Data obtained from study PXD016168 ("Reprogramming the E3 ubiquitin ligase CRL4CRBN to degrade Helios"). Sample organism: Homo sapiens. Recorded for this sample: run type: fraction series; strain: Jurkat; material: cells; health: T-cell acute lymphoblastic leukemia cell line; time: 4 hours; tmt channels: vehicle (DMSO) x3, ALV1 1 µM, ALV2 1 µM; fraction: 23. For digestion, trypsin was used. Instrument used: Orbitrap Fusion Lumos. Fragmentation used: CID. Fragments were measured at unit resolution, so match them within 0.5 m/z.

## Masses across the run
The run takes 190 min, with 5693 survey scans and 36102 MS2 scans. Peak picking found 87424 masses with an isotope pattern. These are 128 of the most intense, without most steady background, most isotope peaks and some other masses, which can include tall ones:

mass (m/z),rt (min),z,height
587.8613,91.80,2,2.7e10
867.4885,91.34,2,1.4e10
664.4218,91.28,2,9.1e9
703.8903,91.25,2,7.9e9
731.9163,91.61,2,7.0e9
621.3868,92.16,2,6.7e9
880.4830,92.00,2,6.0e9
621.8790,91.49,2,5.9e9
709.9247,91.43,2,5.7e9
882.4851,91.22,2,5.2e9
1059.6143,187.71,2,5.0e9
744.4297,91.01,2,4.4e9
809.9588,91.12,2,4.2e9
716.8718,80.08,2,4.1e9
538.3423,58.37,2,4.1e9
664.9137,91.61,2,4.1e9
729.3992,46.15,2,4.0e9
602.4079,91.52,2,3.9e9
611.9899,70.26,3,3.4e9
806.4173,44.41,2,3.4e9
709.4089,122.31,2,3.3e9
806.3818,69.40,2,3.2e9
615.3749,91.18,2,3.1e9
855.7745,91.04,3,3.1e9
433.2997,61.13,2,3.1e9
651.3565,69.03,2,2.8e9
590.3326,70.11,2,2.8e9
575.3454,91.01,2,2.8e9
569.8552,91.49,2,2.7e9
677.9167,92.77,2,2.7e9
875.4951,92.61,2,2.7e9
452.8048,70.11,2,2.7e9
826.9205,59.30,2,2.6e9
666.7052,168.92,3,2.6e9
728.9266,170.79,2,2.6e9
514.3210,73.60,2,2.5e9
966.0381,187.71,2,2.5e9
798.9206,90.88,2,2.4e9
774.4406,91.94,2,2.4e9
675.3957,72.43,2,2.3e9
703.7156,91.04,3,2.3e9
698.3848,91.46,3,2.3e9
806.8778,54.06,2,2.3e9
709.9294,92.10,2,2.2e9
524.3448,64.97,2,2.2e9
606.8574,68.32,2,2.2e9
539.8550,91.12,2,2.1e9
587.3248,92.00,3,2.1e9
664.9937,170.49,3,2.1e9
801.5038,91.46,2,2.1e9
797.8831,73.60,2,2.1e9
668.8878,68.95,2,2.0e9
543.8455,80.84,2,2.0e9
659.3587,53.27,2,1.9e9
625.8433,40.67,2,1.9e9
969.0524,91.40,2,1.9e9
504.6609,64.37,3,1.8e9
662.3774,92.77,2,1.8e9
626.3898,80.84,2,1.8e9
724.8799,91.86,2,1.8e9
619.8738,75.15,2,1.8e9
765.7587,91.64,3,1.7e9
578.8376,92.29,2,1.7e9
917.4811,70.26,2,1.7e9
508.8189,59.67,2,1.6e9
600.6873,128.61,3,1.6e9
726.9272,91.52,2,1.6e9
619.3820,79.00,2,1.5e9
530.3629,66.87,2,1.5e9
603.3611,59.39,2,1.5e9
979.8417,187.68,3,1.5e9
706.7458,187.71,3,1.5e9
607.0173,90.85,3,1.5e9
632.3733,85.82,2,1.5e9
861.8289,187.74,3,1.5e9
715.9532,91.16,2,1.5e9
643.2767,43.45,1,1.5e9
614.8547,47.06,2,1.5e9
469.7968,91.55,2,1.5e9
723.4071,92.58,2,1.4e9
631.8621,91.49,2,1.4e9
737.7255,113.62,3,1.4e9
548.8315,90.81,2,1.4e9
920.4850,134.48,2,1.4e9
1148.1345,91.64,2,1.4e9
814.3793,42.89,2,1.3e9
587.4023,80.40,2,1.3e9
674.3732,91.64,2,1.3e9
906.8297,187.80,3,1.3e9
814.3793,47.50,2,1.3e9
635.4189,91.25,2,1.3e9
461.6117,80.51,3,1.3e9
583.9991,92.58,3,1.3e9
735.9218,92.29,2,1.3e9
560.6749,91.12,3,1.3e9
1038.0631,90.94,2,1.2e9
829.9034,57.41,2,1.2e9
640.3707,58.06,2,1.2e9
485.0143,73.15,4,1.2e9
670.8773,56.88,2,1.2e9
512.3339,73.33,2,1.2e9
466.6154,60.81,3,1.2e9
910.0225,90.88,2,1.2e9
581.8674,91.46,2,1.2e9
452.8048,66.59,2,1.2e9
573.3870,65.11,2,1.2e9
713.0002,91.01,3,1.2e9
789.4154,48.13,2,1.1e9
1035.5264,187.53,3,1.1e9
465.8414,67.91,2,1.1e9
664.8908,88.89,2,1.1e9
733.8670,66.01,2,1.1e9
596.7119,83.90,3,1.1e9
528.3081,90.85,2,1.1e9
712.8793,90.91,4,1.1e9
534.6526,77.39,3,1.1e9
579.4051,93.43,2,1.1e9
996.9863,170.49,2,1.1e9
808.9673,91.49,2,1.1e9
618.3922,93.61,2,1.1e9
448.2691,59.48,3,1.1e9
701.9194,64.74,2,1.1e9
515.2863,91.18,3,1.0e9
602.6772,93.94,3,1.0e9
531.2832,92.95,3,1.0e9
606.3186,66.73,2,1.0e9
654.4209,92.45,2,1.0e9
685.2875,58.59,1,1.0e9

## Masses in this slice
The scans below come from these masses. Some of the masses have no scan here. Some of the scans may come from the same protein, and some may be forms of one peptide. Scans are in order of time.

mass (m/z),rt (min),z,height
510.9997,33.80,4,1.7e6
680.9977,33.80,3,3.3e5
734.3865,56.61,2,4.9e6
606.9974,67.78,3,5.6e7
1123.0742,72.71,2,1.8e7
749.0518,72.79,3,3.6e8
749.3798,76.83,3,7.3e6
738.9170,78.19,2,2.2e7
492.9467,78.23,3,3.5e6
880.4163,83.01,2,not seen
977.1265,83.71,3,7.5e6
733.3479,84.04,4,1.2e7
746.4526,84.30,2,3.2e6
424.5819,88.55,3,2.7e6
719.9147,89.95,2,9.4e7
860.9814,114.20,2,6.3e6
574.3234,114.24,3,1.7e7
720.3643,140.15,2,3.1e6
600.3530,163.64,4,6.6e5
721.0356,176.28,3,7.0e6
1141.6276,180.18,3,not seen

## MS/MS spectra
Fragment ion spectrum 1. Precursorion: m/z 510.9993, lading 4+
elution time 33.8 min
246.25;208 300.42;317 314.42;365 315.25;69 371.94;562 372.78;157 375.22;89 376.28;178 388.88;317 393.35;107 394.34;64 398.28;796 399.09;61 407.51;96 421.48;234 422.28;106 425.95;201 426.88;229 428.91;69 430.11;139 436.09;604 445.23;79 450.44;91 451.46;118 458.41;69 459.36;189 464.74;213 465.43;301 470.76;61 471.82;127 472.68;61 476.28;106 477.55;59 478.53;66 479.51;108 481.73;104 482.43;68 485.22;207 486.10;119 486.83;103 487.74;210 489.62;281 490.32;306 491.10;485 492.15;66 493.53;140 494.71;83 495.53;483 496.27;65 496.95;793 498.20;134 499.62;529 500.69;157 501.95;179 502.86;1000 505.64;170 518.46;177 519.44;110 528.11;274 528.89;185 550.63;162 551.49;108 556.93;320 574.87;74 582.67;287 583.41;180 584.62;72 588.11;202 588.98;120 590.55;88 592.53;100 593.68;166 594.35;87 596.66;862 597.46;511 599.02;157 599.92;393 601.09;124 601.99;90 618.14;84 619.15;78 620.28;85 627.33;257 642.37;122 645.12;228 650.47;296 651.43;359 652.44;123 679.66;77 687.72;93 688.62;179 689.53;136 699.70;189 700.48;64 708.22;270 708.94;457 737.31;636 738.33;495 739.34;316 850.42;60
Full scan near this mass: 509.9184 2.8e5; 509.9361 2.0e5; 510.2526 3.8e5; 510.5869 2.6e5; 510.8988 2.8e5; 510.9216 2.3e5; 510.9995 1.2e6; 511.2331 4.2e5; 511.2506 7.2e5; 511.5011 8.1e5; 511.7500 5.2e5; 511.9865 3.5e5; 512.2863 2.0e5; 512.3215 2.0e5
Marked peaks: y2 at 246.25, y3 at 375.22, y6 at 737.31, y7 at 850.42, y7^2 at 425.95, b1 at 393.35, b3 at 627.33, b3^2 at 314.42, b4^2 at 371.94, b5^2 at 421.48, b6^2 at 470.76, b7^2 at 528.11, b8^2 at 596.66, y4 or b2 at 490.32, y11^2 or y5 at 650.47
Match: [+229.1629]-YPHDVVNHLSC[+57.0215]DEAR (prob. 0.99)

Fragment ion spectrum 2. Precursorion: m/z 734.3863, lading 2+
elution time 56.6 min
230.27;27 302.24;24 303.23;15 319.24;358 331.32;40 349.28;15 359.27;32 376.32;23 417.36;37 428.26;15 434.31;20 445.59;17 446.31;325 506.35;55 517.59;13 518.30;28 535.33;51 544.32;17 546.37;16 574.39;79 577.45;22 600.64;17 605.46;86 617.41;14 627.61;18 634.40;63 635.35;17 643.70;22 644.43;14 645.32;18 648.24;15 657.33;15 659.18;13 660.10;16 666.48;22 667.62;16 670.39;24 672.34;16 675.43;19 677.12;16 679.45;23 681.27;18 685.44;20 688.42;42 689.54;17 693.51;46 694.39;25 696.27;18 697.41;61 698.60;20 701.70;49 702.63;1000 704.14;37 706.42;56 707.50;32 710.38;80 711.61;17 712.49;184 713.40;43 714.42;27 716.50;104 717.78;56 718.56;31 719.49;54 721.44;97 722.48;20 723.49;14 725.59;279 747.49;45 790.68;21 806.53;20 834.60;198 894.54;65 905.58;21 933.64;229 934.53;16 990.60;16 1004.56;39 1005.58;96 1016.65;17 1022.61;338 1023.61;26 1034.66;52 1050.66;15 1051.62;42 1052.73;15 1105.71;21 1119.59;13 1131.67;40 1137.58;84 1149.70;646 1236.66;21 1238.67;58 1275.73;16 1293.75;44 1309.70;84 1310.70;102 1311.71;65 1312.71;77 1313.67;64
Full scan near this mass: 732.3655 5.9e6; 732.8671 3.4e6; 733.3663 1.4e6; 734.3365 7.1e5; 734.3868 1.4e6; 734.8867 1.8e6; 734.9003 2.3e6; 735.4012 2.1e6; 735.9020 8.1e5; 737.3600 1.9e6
Marked peaks: y3 at 319.24, y4 at 434.31, y5 at 535.33, y6 at 634.40, y7 at 747.49, y8 at 894.54, y9 at 1022.61, y10 at 1137.58, b1 at 331.32, b2 at 446.31, b3 at 574.39, b4 at 721.44, b5 at 834.60, b6 at 933.64, b7 at 1034.66, b8 at 1149.70, b9 at 1236.66, b10 at 1293.75, y3-NH3 at 302.24, y5-NH3 at 518.30, y9-H2O at 1004.56, y9-NH3 at 1005.58, b8-H2O at 1131.67, a4 at 693.51, a6 at 905.58, parent-H2O^2 at 725.59, y6 13C at 635.35, b4 13C at 722.48, b6 13C at 934.53, y9 13C at 1023.61
Match: [+229.1629]-TDQFLVTDSGR (prob. 0.99)

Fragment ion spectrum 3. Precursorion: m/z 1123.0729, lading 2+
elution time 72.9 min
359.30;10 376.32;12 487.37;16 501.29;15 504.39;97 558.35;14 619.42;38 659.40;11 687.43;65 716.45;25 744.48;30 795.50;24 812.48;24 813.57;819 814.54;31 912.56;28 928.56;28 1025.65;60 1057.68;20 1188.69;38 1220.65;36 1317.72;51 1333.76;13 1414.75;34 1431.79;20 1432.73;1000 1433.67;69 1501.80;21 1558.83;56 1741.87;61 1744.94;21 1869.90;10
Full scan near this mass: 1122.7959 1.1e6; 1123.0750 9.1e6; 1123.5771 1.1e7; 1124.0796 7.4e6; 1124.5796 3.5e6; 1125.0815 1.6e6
Marked peaks: y1 at 376.32, y2 at 504.39, y3 at 619.42, y5 at 813.57, y6 at 928.56, y7 at 1057.68, y8 at 1220.65, y9 at 1333.76, y12 at 1558.83, y14 at 1744.94, b3 at 501.29, b4 at 558.35, b5 at 687.43, b6 at 744.48, b8 at 912.56, b9 at 1025.65, b10 at 1188.69, b11 at 1317.72, b12 at 1432.73, b15 at 1741.87, b16 at 1869.90, y2-NH3 at 487.37, y5-H2O at 795.50, b12-H2O at 1414.75, a5 at 659.40, y5 13C at 814.54, b12 13C at 1433.67
Match: [+229.1629]-EAAGEGPALYEDPPDQK[+229.1629] (prob. 0.99)

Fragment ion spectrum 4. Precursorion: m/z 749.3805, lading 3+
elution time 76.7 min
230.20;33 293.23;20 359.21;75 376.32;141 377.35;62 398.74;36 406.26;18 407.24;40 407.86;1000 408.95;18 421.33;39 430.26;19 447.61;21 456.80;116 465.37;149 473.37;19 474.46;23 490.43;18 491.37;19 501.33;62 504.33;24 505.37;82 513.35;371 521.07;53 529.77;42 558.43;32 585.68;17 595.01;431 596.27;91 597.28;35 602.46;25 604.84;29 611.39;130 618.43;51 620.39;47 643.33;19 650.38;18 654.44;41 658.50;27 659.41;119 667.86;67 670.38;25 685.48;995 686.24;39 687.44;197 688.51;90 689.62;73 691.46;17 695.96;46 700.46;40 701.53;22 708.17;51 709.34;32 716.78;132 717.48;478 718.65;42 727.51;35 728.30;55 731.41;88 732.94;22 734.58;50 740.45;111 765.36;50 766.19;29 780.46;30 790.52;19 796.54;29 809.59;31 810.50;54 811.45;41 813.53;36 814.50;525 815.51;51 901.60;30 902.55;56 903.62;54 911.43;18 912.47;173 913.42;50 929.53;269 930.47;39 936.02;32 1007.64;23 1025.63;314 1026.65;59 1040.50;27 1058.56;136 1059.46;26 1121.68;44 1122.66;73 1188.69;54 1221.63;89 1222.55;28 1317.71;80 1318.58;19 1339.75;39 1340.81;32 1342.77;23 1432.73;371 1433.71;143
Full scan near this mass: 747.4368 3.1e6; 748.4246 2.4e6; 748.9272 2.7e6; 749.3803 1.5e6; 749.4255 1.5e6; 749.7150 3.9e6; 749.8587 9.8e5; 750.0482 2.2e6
Relative to scan 3, the neutral mass is about 0.99 Da heavier. Recurring here: scan 3's b4, b5, b8, b9, b10, b11, b12 and y1.
Marked peaks: y1 at 376.32, y2 at 505.37, y3 at 620.39, y4 at 717.48, y5 at 814.50, y5^2 at 407.86, y6 at 929.53, y6^2 at 465.37, y7 at 1058.56, y7^2 at 529.77, y8 at 1221.63, y8^2 at 611.39, y9^2 at 667.86, y12^2 at 780.46, b2 at 430.26, b3 at 501.33, b4 at 558.43, b5 at 687.44, b8 at 912.47, b8^2 at 456.80, b9 at 1025.63, b9^2 at 513.35, b10 at 1188.69, b10^2 at 595.01, b11 at 1317.71, b12 at 1432.73, b12^2 at 716.78, y4-NH3 at 700.46, y5-H2O at 796.54, a3 at 473.37, b5 13C at 688.51, y4-NH3 13C at 701.53, y4 13C at 718.65, y5 13C at 815.51, b8 13C at 913.42, y6 13C at 930.47, b9 13C at 1026.65, y7 13C at 1059.46, y8 13C at 1222.55, b11 13C at 1318.58, b12 13C at 1433.71
Match: [+229.1629]-EAAGEGPALYEDPPDQ[+0.9840]K[+229.1629] (prob. 0.98)

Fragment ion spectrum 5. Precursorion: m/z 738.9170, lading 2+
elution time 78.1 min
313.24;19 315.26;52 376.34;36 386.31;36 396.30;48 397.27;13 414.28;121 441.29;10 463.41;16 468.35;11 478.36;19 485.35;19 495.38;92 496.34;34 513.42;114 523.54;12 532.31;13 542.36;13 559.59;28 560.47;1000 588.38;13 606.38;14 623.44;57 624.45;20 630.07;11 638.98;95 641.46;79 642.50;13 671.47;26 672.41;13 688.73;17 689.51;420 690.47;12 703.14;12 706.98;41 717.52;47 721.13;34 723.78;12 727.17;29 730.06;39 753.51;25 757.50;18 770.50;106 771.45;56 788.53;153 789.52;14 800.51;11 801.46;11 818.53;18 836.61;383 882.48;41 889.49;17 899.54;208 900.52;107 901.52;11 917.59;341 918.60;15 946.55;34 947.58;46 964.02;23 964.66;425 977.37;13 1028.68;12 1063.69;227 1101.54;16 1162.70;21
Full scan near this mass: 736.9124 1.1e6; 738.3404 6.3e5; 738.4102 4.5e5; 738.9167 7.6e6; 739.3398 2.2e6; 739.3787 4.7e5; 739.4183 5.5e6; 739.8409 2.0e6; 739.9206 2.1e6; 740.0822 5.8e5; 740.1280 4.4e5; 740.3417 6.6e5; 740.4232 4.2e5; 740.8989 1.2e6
Marked peaks: y1 at 376.34, y3 at 560.47, y4 at 689.51, y5 at 836.61, y6 at 964.66, y7 at 1063.69, y8 at 1162.70, y9^2 at 638.98, b3 at 315.26, b4 at 414.28, b5 at 513.42, b6 at 641.46, b7 at 788.53, b8 at 917.59, y4-H2O at 671.47, y6-H2O at 946.55, y6-NH3 at 947.58, b4-H2O at 396.30, b5-H2O at 495.38, b6-H2O at 623.44, b7-H2O at 770.50, b8-H2O at 899.54, a4 at 386.31, parent-H2O^2 at 730.06, b6 13C at 642.50, y4-H2O 13C at 672.41, y4 13C at 690.47, b7 13C at 789.52, b8 13C at 918.60
Match: TVNVVQFEPSK[+229.1629] (prob. 0.99)

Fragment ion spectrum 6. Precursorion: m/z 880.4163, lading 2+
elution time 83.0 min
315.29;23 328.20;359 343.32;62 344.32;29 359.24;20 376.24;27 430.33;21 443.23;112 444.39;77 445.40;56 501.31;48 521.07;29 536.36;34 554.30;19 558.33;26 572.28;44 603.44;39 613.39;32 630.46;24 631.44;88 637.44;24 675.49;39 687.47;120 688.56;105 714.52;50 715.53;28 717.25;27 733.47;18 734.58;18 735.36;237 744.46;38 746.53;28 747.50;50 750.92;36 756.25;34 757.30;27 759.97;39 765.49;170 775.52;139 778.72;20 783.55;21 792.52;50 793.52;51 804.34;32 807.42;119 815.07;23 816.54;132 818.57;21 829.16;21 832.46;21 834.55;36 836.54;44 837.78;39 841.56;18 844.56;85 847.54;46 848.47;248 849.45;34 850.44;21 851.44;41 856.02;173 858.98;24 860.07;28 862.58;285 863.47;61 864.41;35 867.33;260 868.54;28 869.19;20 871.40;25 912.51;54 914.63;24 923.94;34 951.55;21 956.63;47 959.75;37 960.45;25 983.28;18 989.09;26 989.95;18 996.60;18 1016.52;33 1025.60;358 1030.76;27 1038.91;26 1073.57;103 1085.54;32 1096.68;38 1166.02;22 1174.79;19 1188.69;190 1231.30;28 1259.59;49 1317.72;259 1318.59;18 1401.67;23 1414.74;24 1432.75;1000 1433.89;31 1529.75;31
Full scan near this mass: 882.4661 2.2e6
Relative to scan 3, the neutral mass is about 485.31 Da lighter. Shared peaks include that scan's b4, b5, b6, b8, b9, b10, b11 and b12. Moved by the same mass: scan 3's y5 to 328.20 (y3 here), y6 to 443.23 (y4 here), y7 to 572.28 (y5 here), y8 to 735.36 (y6 here), y9 to 848.47 (y7 here).
Marked peaks: y3 at 328.20, y4 at 443.23, y5 at 572.28, y6 at 735.36, y7 at 848.47, y9 at 1016.52, y10 at 1073.57, y12 at 1259.59, y14 at 1401.67, b1 at 359.24, b2 at 430.33, b3 at 501.31, b4 at 558.33, b5 at 687.47, b6 at 744.46, b7 at 841.56, b8 at 912.51, b9 at 1025.60, b10 at 1188.69, b11 at 1317.72, b12 at 1432.75, b13 at 1529.75, y5-H2O at 554.30, b12-H2O at 1414.74, y7 13C at 849.45, b11 13C at 1318.59, b12 13C at 1433.89
Match: [+229.1629]-EAAGEGPALYEDPPD (prob. 0.99)

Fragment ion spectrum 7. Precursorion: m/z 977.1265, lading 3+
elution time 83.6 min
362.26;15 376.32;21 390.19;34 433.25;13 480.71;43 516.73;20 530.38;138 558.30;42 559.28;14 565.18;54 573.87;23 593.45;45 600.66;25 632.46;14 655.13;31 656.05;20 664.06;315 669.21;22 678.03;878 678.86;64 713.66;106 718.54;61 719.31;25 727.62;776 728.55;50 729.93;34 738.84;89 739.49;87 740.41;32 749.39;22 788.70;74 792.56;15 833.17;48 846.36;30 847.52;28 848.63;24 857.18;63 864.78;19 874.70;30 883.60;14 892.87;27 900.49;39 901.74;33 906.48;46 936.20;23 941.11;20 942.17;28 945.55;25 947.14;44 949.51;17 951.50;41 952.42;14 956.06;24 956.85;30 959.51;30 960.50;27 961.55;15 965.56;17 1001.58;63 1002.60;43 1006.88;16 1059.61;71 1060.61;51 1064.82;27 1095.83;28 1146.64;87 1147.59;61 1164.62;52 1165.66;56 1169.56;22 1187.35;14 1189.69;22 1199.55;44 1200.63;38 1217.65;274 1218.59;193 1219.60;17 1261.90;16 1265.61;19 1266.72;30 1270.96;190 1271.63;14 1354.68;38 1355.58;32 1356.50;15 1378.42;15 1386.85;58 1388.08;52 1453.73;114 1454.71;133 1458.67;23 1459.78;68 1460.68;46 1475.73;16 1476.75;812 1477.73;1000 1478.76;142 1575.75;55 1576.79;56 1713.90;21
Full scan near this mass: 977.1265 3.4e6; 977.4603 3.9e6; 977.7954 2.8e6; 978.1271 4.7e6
Marked peaks: y1 at 376.32, y3 at 593.45, y5 at 900.49, y6 at 1001.58, y7 at 1164.62, y10 at 1476.75, y10^2 at 738.84, y11 at 1575.75, y11^2 at 788.70, y12^2 at 857.18, y14^2 at 936.20, y20^2 at 1270.96, b3 at 558.30, b7 at 1059.61, b8 at 1146.64, b9 at 1217.65, b10 at 1354.68, b10^2 at 678.03, b11 at 1453.73, b11^2 at 727.62, b13^2 at 833.17, b17^2 at 1095.83, y10-NH3 at 1459.78, a3 at 530.38, a9 at 1189.69, b3 13C at 559.28, y6 13C at 1002.60, b7 13C at 1060.61, b9 13C at 1218.59, b10 13C at 1355.58, y10-NH3 13C at 1460.68, y11 13C at 1576.79
Match: [+229.1629]-C[+57.0215]PAC[+57.0215]QNVSAHVPNTYTC[+57.0215]FC[+57.0215]GK[+229.1629] (prob. 0.99)

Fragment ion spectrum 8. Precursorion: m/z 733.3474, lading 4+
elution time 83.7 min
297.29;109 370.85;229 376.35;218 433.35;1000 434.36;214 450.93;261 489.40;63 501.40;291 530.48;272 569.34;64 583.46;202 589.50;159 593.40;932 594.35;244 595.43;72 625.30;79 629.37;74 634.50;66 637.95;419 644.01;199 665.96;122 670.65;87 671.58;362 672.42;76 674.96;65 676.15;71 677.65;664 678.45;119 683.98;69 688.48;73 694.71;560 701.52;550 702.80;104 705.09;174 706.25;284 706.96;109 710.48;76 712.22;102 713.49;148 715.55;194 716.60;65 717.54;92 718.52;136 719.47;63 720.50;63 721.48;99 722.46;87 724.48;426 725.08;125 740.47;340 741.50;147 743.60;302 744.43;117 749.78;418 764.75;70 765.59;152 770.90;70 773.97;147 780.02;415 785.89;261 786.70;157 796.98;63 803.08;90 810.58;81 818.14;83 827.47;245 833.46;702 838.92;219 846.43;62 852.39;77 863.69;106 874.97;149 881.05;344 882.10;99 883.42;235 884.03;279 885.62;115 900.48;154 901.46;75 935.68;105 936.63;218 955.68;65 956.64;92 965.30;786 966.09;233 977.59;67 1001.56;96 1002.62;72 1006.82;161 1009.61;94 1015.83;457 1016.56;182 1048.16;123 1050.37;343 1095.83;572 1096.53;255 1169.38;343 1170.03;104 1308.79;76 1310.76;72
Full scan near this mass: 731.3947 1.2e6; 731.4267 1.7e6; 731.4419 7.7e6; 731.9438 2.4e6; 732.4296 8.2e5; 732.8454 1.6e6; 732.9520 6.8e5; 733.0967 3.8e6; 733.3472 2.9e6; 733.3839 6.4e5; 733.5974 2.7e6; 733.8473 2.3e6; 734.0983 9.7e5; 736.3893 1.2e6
Marked peaks: y1 at 376.35, y2 at 433.35, y3 at 593.40, y3^2 at 297.29, y4 at 740.47, y4^2 at 370.85, y5 at 900.48, y5^2 at 450.93, y6 at 1001.56, y6^2 at 501.40, b5 at 846.43, b15^2 at 965.30, b16^2 at 1015.83, b17^2 at 1095.83, b18^2 at 1169.38, a3 or b7^2 at 530.48, b4 or b11-H2O^2 at 718.52, y2 13C at 434.36, y3 13C at 594.35, y4 13C at 741.50, y5 13C at 901.46, y6 13C at 1002.62
Match: [+229.1629]-C[+57.0215]PAC[+57.0215]QNVSAHVPNTYTC[+57.0215]FC[+57.0215]GK[+229.1629] picked at isotope +1 (prob. 0.75) or [+229.1629]-C[+57.0215]PAC[+57.0215]QNVSAHVPN[+0.9840]TYTC[+57.0215]FC[+57.0215]GK[+229.1629] (prob. 0.20)
The extra dalton could be deamidation or an isotope peak.

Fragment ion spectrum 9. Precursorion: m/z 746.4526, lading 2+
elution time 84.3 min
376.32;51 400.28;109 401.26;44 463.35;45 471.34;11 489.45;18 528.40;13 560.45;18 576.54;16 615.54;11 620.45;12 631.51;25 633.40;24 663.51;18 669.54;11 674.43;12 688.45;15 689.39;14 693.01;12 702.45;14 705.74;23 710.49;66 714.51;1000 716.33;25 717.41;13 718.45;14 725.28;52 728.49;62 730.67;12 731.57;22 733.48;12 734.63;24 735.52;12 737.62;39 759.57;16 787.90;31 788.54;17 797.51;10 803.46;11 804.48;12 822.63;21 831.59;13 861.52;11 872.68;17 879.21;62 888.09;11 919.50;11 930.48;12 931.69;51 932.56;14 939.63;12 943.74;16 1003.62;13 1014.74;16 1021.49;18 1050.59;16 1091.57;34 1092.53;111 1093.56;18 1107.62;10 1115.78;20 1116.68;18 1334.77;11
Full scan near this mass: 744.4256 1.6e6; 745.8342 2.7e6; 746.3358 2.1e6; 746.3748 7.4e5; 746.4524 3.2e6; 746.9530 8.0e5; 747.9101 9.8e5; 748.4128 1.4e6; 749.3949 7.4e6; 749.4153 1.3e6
Marked peaks: y1 at 376.32, y4 at 631.51, parent-H2O^2 at 737.62
Match: [+229.1629]-M[+15.9949]TAALQAALK[+229.1629] (prob. 0.90)

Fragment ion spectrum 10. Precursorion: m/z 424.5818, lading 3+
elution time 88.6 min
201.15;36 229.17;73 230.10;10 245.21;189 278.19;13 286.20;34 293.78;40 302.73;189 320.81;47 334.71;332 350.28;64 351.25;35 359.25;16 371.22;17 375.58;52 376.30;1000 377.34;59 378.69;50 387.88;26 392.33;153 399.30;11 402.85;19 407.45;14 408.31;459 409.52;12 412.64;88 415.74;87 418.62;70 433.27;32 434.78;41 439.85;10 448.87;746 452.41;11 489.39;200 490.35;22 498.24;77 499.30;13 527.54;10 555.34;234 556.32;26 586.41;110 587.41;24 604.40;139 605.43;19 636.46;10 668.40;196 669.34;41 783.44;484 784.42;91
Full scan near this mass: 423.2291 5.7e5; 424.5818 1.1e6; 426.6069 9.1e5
Marked peaks: y1 at 376.30, y2 at 489.39, y2^2 at 245.21, y3 at 604.40, y3^2 at 302.73, y5^2 at 387.88, b4 at 498.24, b5 at 555.34, b6 at 668.40, b6^2 at 334.71, b7 at 783.44, b7^2 at 392.33, b8^2 at 448.87, y3-H2O at 586.41, y4-H2O^2 at 350.28, y1 13C at 377.34, y2 13C at 490.35, b4 13C at 499.30, b5 13C at 556.32, y3 13C at 605.43, b6 13C at 669.34, b7 13C at 784.42
Match: HNVFGLDLK[+229.1629] (prob. 0.99)

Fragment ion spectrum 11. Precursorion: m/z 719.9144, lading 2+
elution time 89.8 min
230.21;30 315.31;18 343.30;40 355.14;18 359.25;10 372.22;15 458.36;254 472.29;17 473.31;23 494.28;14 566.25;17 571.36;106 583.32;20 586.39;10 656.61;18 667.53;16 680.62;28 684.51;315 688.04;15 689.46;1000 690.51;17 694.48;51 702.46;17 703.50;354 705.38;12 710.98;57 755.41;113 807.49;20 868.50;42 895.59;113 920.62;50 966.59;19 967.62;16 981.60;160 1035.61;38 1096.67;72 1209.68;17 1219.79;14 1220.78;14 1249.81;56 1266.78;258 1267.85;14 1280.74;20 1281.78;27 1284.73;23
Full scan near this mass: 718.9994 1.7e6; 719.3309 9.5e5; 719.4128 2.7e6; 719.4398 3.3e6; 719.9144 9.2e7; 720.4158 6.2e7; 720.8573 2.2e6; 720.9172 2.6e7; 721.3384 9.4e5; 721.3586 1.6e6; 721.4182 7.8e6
Marked peaks: -
Match: none found

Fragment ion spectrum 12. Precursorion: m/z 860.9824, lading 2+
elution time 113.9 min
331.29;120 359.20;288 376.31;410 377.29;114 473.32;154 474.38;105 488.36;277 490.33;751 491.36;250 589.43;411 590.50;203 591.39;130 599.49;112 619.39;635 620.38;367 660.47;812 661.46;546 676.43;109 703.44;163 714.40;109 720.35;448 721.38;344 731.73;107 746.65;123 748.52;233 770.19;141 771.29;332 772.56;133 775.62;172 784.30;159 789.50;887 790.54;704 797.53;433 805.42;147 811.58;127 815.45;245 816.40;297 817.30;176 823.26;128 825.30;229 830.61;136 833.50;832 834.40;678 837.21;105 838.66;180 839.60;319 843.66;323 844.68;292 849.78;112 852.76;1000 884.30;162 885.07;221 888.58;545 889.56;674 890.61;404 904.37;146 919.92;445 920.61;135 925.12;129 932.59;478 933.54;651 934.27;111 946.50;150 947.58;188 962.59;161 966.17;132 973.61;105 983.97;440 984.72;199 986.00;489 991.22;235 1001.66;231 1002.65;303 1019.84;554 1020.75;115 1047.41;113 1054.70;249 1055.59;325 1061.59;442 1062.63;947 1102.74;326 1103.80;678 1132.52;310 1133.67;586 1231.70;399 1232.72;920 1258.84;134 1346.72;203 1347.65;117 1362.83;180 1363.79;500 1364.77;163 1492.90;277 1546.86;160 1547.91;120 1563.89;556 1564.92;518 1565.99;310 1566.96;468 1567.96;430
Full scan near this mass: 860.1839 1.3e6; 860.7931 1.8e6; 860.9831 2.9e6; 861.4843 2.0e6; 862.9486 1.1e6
Marked peaks: y1 at 376.31, y3 at 589.43, y4 at 660.47, y5 at 789.50, y6 at 888.58, y7 at 1001.66, y8 at 1102.74, y9 at 1231.70, y10 at 1362.83, b1 at 359.20, b3 at 619.39, b4 at 720.35, b5 at 833.50, b6 at 932.59, b7 at 1061.59, b8 at 1132.52, y2-NH3 at 473.32, b5-H2O at 815.45, a1 at 331.29, y2 or b2 at 490.33, y1 13C at 377.29, y3 13C at 590.50
Match: [+229.1629]-EMETLVEAVNK[+229.1629] (prob. 0.99)

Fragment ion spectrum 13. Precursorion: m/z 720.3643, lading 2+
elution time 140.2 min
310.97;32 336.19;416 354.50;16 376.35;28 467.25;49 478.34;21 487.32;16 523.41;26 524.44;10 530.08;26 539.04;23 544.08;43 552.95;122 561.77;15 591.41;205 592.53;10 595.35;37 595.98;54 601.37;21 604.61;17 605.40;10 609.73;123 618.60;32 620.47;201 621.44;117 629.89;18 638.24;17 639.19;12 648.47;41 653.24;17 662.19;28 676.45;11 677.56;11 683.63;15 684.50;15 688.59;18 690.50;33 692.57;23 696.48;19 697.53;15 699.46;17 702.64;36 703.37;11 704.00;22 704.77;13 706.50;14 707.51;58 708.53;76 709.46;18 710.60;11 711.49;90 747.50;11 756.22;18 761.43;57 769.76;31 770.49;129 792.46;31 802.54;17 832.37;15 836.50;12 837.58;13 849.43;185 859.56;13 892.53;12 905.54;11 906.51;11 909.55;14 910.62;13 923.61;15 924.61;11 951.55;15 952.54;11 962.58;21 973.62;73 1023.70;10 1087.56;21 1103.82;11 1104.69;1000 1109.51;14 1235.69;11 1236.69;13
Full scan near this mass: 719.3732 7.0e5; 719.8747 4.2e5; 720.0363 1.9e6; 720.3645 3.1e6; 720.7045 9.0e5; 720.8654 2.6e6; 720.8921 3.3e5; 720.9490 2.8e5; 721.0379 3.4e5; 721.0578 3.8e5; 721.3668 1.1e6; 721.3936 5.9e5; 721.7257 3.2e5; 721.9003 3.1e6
Marked peaks: y3 at 336.19, y4 at 467.25, y8 at 792.46, y9 at 849.43, y10 at 962.58, b2 at 478.34, b3 at 591.41, b4 at 648.47, b8 at 973.62, b9 at 1104.69, b9-NH3 at 1087.56, a4 at 620.47, parent-H2O^2 at 711.49, b3 13C at 592.53
Match: [+229.1629]-TFIGPGGNMPGY (prob. 0.99)

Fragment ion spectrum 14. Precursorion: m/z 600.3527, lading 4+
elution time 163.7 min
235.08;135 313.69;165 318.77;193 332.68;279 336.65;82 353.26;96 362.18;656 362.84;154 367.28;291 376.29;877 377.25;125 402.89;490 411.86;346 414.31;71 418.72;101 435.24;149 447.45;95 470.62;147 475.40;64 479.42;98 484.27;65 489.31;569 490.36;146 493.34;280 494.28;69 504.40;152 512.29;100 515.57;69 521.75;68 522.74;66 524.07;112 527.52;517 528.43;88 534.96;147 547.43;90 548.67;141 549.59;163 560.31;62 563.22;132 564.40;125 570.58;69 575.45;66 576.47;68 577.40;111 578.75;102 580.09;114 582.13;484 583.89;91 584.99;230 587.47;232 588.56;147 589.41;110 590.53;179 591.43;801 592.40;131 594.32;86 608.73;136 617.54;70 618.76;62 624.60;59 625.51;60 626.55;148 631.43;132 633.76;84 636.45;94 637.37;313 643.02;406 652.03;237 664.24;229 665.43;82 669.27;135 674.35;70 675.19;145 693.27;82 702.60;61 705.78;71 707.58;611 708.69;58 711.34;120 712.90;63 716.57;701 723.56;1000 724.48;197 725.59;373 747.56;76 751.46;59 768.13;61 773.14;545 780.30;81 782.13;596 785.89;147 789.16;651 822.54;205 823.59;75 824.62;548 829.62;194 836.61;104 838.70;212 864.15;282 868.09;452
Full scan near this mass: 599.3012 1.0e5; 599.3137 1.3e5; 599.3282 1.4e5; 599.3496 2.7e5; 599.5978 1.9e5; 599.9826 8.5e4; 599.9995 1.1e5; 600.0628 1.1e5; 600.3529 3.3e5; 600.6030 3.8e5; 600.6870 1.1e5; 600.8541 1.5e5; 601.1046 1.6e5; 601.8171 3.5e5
Marked peaks: y1 at 376.29, y2 at 489.31, y3 at 626.55, y4 at 723.56, y5 at 836.61, y6^2 at 475.40, y10^2 at 707.58, y11^2 at 789.16, y12^2 at 824.62, y13^2 at 868.09, b2 at 414.31, b3 at 527.52, b5 at 751.46, b6 at 822.54, b6^2 at 411.86, b7^2 at 493.34, b10^2 at 652.03, b11^2 at 725.59, b12^2 at 782.13, b13^2 at 838.70, y1 13C at 377.25, y2 13C at 490.36, b3 13C at 528.43, y4 13C at 724.48, b6 13C at 823.59
Match: [+229.1629]-AILHSAYSETFLLPHLK[+229.1629] (prob. 0.99)

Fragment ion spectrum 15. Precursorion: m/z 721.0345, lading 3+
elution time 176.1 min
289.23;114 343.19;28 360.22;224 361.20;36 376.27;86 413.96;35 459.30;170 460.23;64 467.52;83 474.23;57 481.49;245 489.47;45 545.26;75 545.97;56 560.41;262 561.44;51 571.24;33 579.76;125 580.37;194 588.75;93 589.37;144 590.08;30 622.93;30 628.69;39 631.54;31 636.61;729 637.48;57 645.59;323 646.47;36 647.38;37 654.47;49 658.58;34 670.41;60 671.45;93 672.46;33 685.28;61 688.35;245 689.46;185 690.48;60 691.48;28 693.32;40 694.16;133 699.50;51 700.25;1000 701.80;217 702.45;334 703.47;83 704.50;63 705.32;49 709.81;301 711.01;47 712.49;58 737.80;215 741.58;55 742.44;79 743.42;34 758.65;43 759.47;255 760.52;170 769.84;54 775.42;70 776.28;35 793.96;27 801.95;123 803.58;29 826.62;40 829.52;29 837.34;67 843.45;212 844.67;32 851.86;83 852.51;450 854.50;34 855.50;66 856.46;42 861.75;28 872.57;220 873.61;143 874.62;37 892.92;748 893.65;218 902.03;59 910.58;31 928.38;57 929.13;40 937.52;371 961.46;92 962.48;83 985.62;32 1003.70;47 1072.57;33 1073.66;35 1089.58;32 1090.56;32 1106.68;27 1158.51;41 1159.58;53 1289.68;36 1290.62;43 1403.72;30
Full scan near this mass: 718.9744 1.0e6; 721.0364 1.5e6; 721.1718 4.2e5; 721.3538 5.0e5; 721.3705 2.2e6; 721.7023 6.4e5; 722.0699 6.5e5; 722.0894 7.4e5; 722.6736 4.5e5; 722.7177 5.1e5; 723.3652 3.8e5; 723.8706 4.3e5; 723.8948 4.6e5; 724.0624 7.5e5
Marked peaks: y2 at 289.23, y3 at 360.22, y4 at 459.30, y5 at 560.41, y6 at 688.35, y7 at 759.47, y8 at 872.57, y9 at 985.62, y12^2 at 694.16, b2 at 474.23, b3 at 571.24, b5 at 775.42, b6 at 961.46, b6^2 at 481.49, b7 at 1089.58, b8^2 at 588.75, b9 at 1289.68, b9^2 at 645.59, b10^2 at 701.80, b11^2 at 737.80, b13^2 at 851.86, y3-NH3 at 343.19, y6-H2O at 670.41, y6-NH3 at 671.45, y7-NH3 at 742.44, b8-H2O at 1158.51, b8-NH3 at 1159.58, b8-H2O^2 at 579.76, b9-H2O^2 at 636.61, y3 13C at 361.20, y4 13C at 460.23, y5 13C at 561.44, y6-NH3 13C at 672.46, y7-NH3 13C at 743.42, b5 13C at 776.28, y8 13C at 873.61
Match: [+229.1629]-EDPM[+15.9949]GWQSLLAQTVANR (prob. 0.99)

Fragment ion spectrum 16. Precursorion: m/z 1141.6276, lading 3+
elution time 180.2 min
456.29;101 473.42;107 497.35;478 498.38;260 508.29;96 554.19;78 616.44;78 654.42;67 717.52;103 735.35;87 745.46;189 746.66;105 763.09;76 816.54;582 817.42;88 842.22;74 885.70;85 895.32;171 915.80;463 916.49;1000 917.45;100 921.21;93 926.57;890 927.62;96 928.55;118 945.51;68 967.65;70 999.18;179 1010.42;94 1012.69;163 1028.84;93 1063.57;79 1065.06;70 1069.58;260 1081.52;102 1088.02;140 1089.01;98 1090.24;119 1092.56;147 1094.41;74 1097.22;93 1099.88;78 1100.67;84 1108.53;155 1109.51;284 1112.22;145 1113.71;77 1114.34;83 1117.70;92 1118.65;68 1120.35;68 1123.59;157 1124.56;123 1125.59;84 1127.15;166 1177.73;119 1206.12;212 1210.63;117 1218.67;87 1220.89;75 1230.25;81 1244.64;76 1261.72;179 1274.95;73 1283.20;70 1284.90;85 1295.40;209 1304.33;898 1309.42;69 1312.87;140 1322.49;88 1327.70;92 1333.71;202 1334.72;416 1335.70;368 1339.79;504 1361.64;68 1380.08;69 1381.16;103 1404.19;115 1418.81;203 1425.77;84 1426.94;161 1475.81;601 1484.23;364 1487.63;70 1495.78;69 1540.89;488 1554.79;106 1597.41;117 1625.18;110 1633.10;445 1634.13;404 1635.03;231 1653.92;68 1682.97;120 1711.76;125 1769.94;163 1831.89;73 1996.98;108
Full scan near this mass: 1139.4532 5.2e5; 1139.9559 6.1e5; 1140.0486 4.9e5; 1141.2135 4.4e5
Marked peaks: y2 at 473.42, y8 at 1069.58, y10 at 1312.87, y11 at 1425.77, y12^2 at 763.09, y14 at 1682.97, y14^2 at 842.22, y15 at 1769.94, y15^2 at 885.70, y17 at 1996.98, y17^2 at 999.18, y21^2 at 1206.12, y23^2 at 1304.33, y24^2 at 1339.79, y25^2 at 1404.19, y26^2 at 1484.23, y27^2 at 1540.89, b3 at 616.44, b4 at 745.46, b5 at 816.54, b7 at 1012.69, b10 at 1327.70, b11 at 1426.94, b12 at 1554.79, b13 at 1653.92, b19^2 at 1099.88, b20^2 at 1177.73, b22^2 at 1261.72, b25^2 at 1418.81, b26^2 at 1475.81, y23-H2O^2 at 1295.40, b8-H2O at 1123.59, b9-H2O at 1210.63, a8 at 1113.71, b2 or y2-NH3 at 456.29, b5 13C at 817.42, b8-H2O 13C at 1124.56
Match: [+229.1629]-ILC[+57.0215]EAPVESVVQVSGTVISRPAGQENPK[+229.1629] (prob. 0.99)

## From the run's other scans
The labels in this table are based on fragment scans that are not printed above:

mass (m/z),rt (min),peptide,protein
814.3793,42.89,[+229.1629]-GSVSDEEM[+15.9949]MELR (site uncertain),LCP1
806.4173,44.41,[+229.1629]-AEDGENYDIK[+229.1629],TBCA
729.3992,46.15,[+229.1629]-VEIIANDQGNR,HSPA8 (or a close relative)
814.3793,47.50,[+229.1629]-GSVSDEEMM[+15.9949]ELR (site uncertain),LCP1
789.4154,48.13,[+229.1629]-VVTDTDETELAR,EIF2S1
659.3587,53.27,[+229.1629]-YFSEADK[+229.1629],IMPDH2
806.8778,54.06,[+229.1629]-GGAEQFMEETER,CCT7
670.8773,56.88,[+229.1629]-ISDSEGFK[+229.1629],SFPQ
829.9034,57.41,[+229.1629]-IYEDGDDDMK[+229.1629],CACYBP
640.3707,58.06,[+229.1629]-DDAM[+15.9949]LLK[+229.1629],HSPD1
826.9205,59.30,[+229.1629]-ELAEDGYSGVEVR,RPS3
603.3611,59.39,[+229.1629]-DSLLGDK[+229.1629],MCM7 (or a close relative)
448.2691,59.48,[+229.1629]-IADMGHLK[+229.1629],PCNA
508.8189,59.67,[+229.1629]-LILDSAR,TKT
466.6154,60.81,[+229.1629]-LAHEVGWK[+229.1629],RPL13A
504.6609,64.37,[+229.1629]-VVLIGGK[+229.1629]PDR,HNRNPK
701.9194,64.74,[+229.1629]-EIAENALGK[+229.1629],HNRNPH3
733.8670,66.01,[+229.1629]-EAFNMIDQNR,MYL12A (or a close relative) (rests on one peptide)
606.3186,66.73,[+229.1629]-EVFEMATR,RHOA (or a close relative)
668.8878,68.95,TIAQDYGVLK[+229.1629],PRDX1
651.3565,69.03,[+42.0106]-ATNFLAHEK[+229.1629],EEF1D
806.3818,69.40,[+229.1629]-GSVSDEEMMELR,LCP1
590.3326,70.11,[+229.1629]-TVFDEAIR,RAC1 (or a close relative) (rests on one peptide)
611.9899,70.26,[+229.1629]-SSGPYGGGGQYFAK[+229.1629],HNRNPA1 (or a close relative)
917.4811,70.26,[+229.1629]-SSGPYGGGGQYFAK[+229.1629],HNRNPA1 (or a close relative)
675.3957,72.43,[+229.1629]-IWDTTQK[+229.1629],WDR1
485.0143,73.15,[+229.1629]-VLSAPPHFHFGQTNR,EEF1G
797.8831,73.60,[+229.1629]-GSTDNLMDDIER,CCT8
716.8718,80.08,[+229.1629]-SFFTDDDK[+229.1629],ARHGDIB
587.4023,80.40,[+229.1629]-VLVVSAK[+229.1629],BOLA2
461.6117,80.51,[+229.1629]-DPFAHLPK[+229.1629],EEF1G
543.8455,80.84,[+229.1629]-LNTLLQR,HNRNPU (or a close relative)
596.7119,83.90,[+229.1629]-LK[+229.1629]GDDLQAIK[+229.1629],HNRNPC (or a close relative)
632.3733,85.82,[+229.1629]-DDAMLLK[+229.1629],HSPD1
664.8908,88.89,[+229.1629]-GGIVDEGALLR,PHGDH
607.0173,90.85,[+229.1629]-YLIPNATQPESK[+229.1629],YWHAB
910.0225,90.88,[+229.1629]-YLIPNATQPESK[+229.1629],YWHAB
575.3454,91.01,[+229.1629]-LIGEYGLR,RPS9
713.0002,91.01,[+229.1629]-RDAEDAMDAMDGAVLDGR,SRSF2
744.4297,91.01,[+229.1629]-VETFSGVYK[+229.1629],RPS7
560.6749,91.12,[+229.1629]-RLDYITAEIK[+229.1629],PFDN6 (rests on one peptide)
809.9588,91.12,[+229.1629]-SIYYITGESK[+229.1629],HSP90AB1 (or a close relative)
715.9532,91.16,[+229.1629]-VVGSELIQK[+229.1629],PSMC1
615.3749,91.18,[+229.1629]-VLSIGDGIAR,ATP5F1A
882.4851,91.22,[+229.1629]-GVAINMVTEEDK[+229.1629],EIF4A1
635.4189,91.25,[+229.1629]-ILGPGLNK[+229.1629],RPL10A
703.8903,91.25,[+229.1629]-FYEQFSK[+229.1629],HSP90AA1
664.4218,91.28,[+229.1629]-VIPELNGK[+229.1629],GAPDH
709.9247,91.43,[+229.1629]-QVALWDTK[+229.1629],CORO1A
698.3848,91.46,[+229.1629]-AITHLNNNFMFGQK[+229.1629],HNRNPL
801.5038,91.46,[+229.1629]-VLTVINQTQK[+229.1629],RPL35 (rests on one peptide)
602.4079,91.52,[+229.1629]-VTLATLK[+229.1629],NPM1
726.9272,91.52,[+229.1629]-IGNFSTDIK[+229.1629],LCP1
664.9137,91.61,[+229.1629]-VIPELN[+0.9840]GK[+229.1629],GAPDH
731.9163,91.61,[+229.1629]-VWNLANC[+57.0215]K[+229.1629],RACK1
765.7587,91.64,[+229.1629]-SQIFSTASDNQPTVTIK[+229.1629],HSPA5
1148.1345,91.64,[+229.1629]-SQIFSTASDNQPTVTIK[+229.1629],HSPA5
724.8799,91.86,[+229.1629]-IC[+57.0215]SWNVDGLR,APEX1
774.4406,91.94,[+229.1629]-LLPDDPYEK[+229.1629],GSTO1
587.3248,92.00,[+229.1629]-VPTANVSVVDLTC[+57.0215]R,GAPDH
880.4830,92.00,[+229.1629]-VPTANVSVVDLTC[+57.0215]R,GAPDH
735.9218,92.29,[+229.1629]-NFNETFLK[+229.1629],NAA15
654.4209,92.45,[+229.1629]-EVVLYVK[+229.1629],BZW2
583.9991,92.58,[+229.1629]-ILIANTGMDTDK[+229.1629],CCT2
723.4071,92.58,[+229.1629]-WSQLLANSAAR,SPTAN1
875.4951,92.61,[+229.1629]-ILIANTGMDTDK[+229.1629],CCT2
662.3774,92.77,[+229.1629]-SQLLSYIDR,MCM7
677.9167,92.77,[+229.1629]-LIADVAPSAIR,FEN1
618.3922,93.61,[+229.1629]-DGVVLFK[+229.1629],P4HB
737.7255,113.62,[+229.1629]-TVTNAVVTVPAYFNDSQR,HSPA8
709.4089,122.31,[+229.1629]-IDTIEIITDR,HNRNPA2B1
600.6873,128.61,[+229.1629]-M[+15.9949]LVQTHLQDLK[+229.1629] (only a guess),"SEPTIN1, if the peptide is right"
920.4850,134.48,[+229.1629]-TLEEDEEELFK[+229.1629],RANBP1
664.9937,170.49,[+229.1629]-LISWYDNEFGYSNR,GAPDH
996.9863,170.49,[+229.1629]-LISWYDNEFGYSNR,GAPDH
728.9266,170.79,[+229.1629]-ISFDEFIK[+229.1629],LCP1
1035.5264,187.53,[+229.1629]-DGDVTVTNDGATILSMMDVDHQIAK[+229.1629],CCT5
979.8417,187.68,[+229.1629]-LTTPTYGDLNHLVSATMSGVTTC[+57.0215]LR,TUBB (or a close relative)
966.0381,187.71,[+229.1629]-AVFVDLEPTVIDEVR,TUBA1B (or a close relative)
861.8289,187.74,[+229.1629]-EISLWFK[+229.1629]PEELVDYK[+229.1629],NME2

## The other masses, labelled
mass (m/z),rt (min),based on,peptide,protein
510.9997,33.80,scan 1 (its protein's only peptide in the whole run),[+229.1629]-YPHDVVNHLSC[+57.0215]DEAR,SPACA9 (rests on one peptide)
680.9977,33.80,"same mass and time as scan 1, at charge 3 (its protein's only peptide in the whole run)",[+229.1629]-YPHDVVNHLSC[+57.0215]DEAR,SPACA9 (rests on one peptide)
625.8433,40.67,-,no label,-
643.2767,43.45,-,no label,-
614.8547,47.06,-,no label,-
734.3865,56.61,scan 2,[+229.1629]-TDQFLVTDSGR,NOL11
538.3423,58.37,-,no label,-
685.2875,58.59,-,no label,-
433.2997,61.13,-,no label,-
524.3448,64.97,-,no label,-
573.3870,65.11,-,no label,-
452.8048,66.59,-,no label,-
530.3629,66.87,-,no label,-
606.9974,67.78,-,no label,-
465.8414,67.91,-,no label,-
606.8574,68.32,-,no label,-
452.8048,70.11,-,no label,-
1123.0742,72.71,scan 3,[+229.1629]-EAAGEGPALYEDPPDQK[+229.1629],APEX1
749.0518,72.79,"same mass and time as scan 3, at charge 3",[+229.1629]-EAAGEGPALYEDPPDQK[+229.1629],APEX1
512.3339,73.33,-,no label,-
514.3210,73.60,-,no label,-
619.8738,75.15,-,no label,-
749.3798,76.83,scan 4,[+229.1629]-EAAGEGPALYEDPPDQ[+0.9840]K[+229.1629],APEX1
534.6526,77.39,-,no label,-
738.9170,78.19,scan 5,TVNVVQFEPSK[+229.1629],GARS1
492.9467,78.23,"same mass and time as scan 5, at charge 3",TVNVVQFEPSK[+229.1629],GARS1
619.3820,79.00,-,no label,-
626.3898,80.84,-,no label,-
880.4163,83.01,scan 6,[+229.1629]-EAAGEGPALYEDPPD,APEX1
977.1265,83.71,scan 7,[+229.1629]-C[+57.0215]PAC[+57.0215]QNVSAHVPNTYTC[+57.0215]FC[+57.0215]GK[+229.1629],NFX1
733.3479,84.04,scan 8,[+229.1629]-C[+57.0215]PAC[+57.0215]QNVSAHVPNTYTC[+57.0215]FC[+57.0215]GK[+229.1629] picked at isotope +1 (uncertain),NFX1
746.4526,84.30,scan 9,[+229.1629]-M[+15.9949]TAALQAALK[+229.1629],ARPC5
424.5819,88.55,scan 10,HNVFGLDLK[+229.1629],DDX10
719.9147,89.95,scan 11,no label,-
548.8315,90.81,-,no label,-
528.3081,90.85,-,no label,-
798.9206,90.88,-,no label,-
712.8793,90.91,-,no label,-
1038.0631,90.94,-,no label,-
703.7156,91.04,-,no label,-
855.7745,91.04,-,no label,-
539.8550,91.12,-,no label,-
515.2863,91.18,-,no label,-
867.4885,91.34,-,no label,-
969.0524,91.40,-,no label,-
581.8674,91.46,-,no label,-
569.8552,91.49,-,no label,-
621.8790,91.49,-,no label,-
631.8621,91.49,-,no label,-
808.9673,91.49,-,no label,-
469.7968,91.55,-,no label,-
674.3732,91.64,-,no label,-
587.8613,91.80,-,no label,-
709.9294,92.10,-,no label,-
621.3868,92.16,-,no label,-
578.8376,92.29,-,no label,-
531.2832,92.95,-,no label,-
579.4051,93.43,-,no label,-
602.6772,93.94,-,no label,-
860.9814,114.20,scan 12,[+229.1629]-EMETLVEAVNK[+229.1629],NFX1
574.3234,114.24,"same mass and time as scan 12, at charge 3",[+229.1629]-EMETLVEAVNK[+229.1629],NFX1
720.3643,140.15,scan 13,[+229.1629]-TFIGPGGNMPGY,GARS1
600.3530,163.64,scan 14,[+229.1629]-AILHSAYSETFLLPHLK[+229.1629],NOL11
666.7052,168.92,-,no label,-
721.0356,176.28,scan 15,[+229.1629]-EDPM[+15.9949]GWQSLLAQTVANR,ANAPC1
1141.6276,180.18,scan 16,[+229.1629]-ILC[+57.0215]EAPVESVVQVSGTVISRPAGQENPK[+229.1629],DARS2
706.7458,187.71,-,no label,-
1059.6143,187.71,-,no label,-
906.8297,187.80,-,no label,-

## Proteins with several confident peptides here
- Scans 2 and 14: 2 peptides of Nucleolar protein 11 (NOL11, Q9H8H0). These scans cover residues 31-41 and 590-606 of its 719 residues.
- Scans 3, 4 and 6: 2 peptides of DNA repair nuclease/redox regulator APEX1 (APEX1, P27695). These scans cover residues 36-52 of its 318 residues.
- Scans 5 and 13: 2 peptides of Glycine--tRNA ligase (GARS1, P41250). These scans cover residues 284-295 and 491-501 of its 739 residues.
- Scans 7, 8 and 12: 2 peptides of Transcriptional repressor NF-X1 (NFX1, Q12986). These scans cover residues 405-425 and 1003-1013 of its 1120 residues.